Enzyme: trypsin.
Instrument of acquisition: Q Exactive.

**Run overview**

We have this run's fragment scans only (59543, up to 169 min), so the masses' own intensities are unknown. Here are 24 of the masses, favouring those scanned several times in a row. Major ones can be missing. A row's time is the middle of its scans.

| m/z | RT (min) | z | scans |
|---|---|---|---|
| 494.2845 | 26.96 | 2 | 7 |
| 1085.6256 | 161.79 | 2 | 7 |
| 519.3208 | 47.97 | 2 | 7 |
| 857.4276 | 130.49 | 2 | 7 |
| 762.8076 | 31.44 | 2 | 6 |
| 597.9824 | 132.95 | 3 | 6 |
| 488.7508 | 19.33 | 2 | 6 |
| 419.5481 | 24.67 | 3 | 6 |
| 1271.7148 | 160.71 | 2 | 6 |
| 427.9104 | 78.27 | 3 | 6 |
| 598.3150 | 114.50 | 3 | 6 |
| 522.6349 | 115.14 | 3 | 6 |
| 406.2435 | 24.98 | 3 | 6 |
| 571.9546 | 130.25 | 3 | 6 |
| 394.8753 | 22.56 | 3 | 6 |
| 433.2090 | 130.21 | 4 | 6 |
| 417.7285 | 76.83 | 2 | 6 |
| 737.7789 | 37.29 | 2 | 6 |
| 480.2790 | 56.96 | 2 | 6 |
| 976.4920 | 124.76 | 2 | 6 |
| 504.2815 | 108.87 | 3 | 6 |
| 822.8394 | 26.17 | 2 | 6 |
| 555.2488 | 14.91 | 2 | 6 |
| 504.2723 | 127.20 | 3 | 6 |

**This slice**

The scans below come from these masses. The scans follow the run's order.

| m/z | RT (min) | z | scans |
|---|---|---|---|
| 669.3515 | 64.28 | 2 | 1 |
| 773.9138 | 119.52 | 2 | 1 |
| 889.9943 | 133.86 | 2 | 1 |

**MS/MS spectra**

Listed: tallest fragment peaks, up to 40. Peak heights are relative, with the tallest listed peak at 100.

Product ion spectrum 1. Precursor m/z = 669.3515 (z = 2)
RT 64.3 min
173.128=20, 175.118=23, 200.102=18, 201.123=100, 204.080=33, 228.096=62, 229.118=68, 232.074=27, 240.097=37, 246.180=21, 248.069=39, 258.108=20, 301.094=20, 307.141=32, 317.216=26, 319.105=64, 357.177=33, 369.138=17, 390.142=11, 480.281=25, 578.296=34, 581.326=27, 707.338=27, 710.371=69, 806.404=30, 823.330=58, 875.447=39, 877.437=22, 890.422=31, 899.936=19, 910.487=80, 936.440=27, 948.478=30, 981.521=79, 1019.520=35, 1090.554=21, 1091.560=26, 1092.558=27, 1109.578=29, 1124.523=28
Leading candidate: VEQASIETYAVK
Match probability: 99%
Assigned peaks: internal QA at 200.10; a2 at 201.12; b2 at 229.12; internal EQ-H2O at 240.10; y2 at 246.18; internal EQ at 258.11; y3 at 317.22; b3 at 357.18; y4 at 480.28; y5 at 581.33; y6 at 710.37; y8 at 910.49; y9 at 981.52; y10-H2O at 1091.56; y10-NH3 at 1092.56; y10 at 1109.58

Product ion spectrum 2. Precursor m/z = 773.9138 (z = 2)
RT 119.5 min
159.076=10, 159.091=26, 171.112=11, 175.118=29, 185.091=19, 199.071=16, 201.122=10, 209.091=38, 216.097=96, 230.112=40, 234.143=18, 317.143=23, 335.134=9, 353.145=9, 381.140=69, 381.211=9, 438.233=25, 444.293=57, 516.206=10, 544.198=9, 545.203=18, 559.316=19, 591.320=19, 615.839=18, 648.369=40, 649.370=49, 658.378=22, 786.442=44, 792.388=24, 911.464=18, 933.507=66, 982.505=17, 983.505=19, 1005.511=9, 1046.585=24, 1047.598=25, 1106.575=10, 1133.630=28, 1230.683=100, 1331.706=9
Leading candidate: TNTPSLFQVDLGVR
Match probability: 99%
Assigned peaks: internal LG at 171.11; y1 at 175.12; internal PS at 185.09; b2-NH3 at 199.07; internal SL at 201.12; b2 at 216.10; b3 at 317.14; y4 at 444.29; y5 at 559.32; y11++ at 615.84; y6 at 658.38; y7 at 786.44; y8 at 933.51; y9 at 1046.59; y9 isotope at 1047.60; y10 at 1133.63; y11 at 1230.68; y12 at 1331.71

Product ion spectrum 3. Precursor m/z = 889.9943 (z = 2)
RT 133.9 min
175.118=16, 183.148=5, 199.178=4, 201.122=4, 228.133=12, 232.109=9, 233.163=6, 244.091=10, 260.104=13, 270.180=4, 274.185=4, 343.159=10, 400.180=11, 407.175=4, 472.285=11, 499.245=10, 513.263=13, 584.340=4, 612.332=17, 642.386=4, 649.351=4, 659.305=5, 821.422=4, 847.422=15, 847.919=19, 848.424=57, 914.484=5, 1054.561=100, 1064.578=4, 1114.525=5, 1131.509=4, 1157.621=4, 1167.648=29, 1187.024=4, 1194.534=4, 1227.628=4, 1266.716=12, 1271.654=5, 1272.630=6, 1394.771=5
Leading candidate: GVIDGAVIPWEVAPSIR
Match probability: 99%
Assigned peaks: y1 at 175.12; internal SI at 201.12; internal GAV at 228.13; internal DGA at 244.09; b3 at 270.18; internal DGAV at 343.16; y4 at 472.29; b6 at 513.26; a7 at 584.34; b7 at 612.33; y6 at 642.39; y9 at 1054.56; y10 at 1167.65; y11 at 1266.72; y13 at 1394.77

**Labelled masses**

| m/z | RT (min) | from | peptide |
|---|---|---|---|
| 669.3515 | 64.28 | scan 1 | VEQASIETYAVK |
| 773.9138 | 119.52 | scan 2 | TNTPSLFQVDLGVR |
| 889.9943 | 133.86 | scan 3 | GVIDGAVIPWEVAPSIR |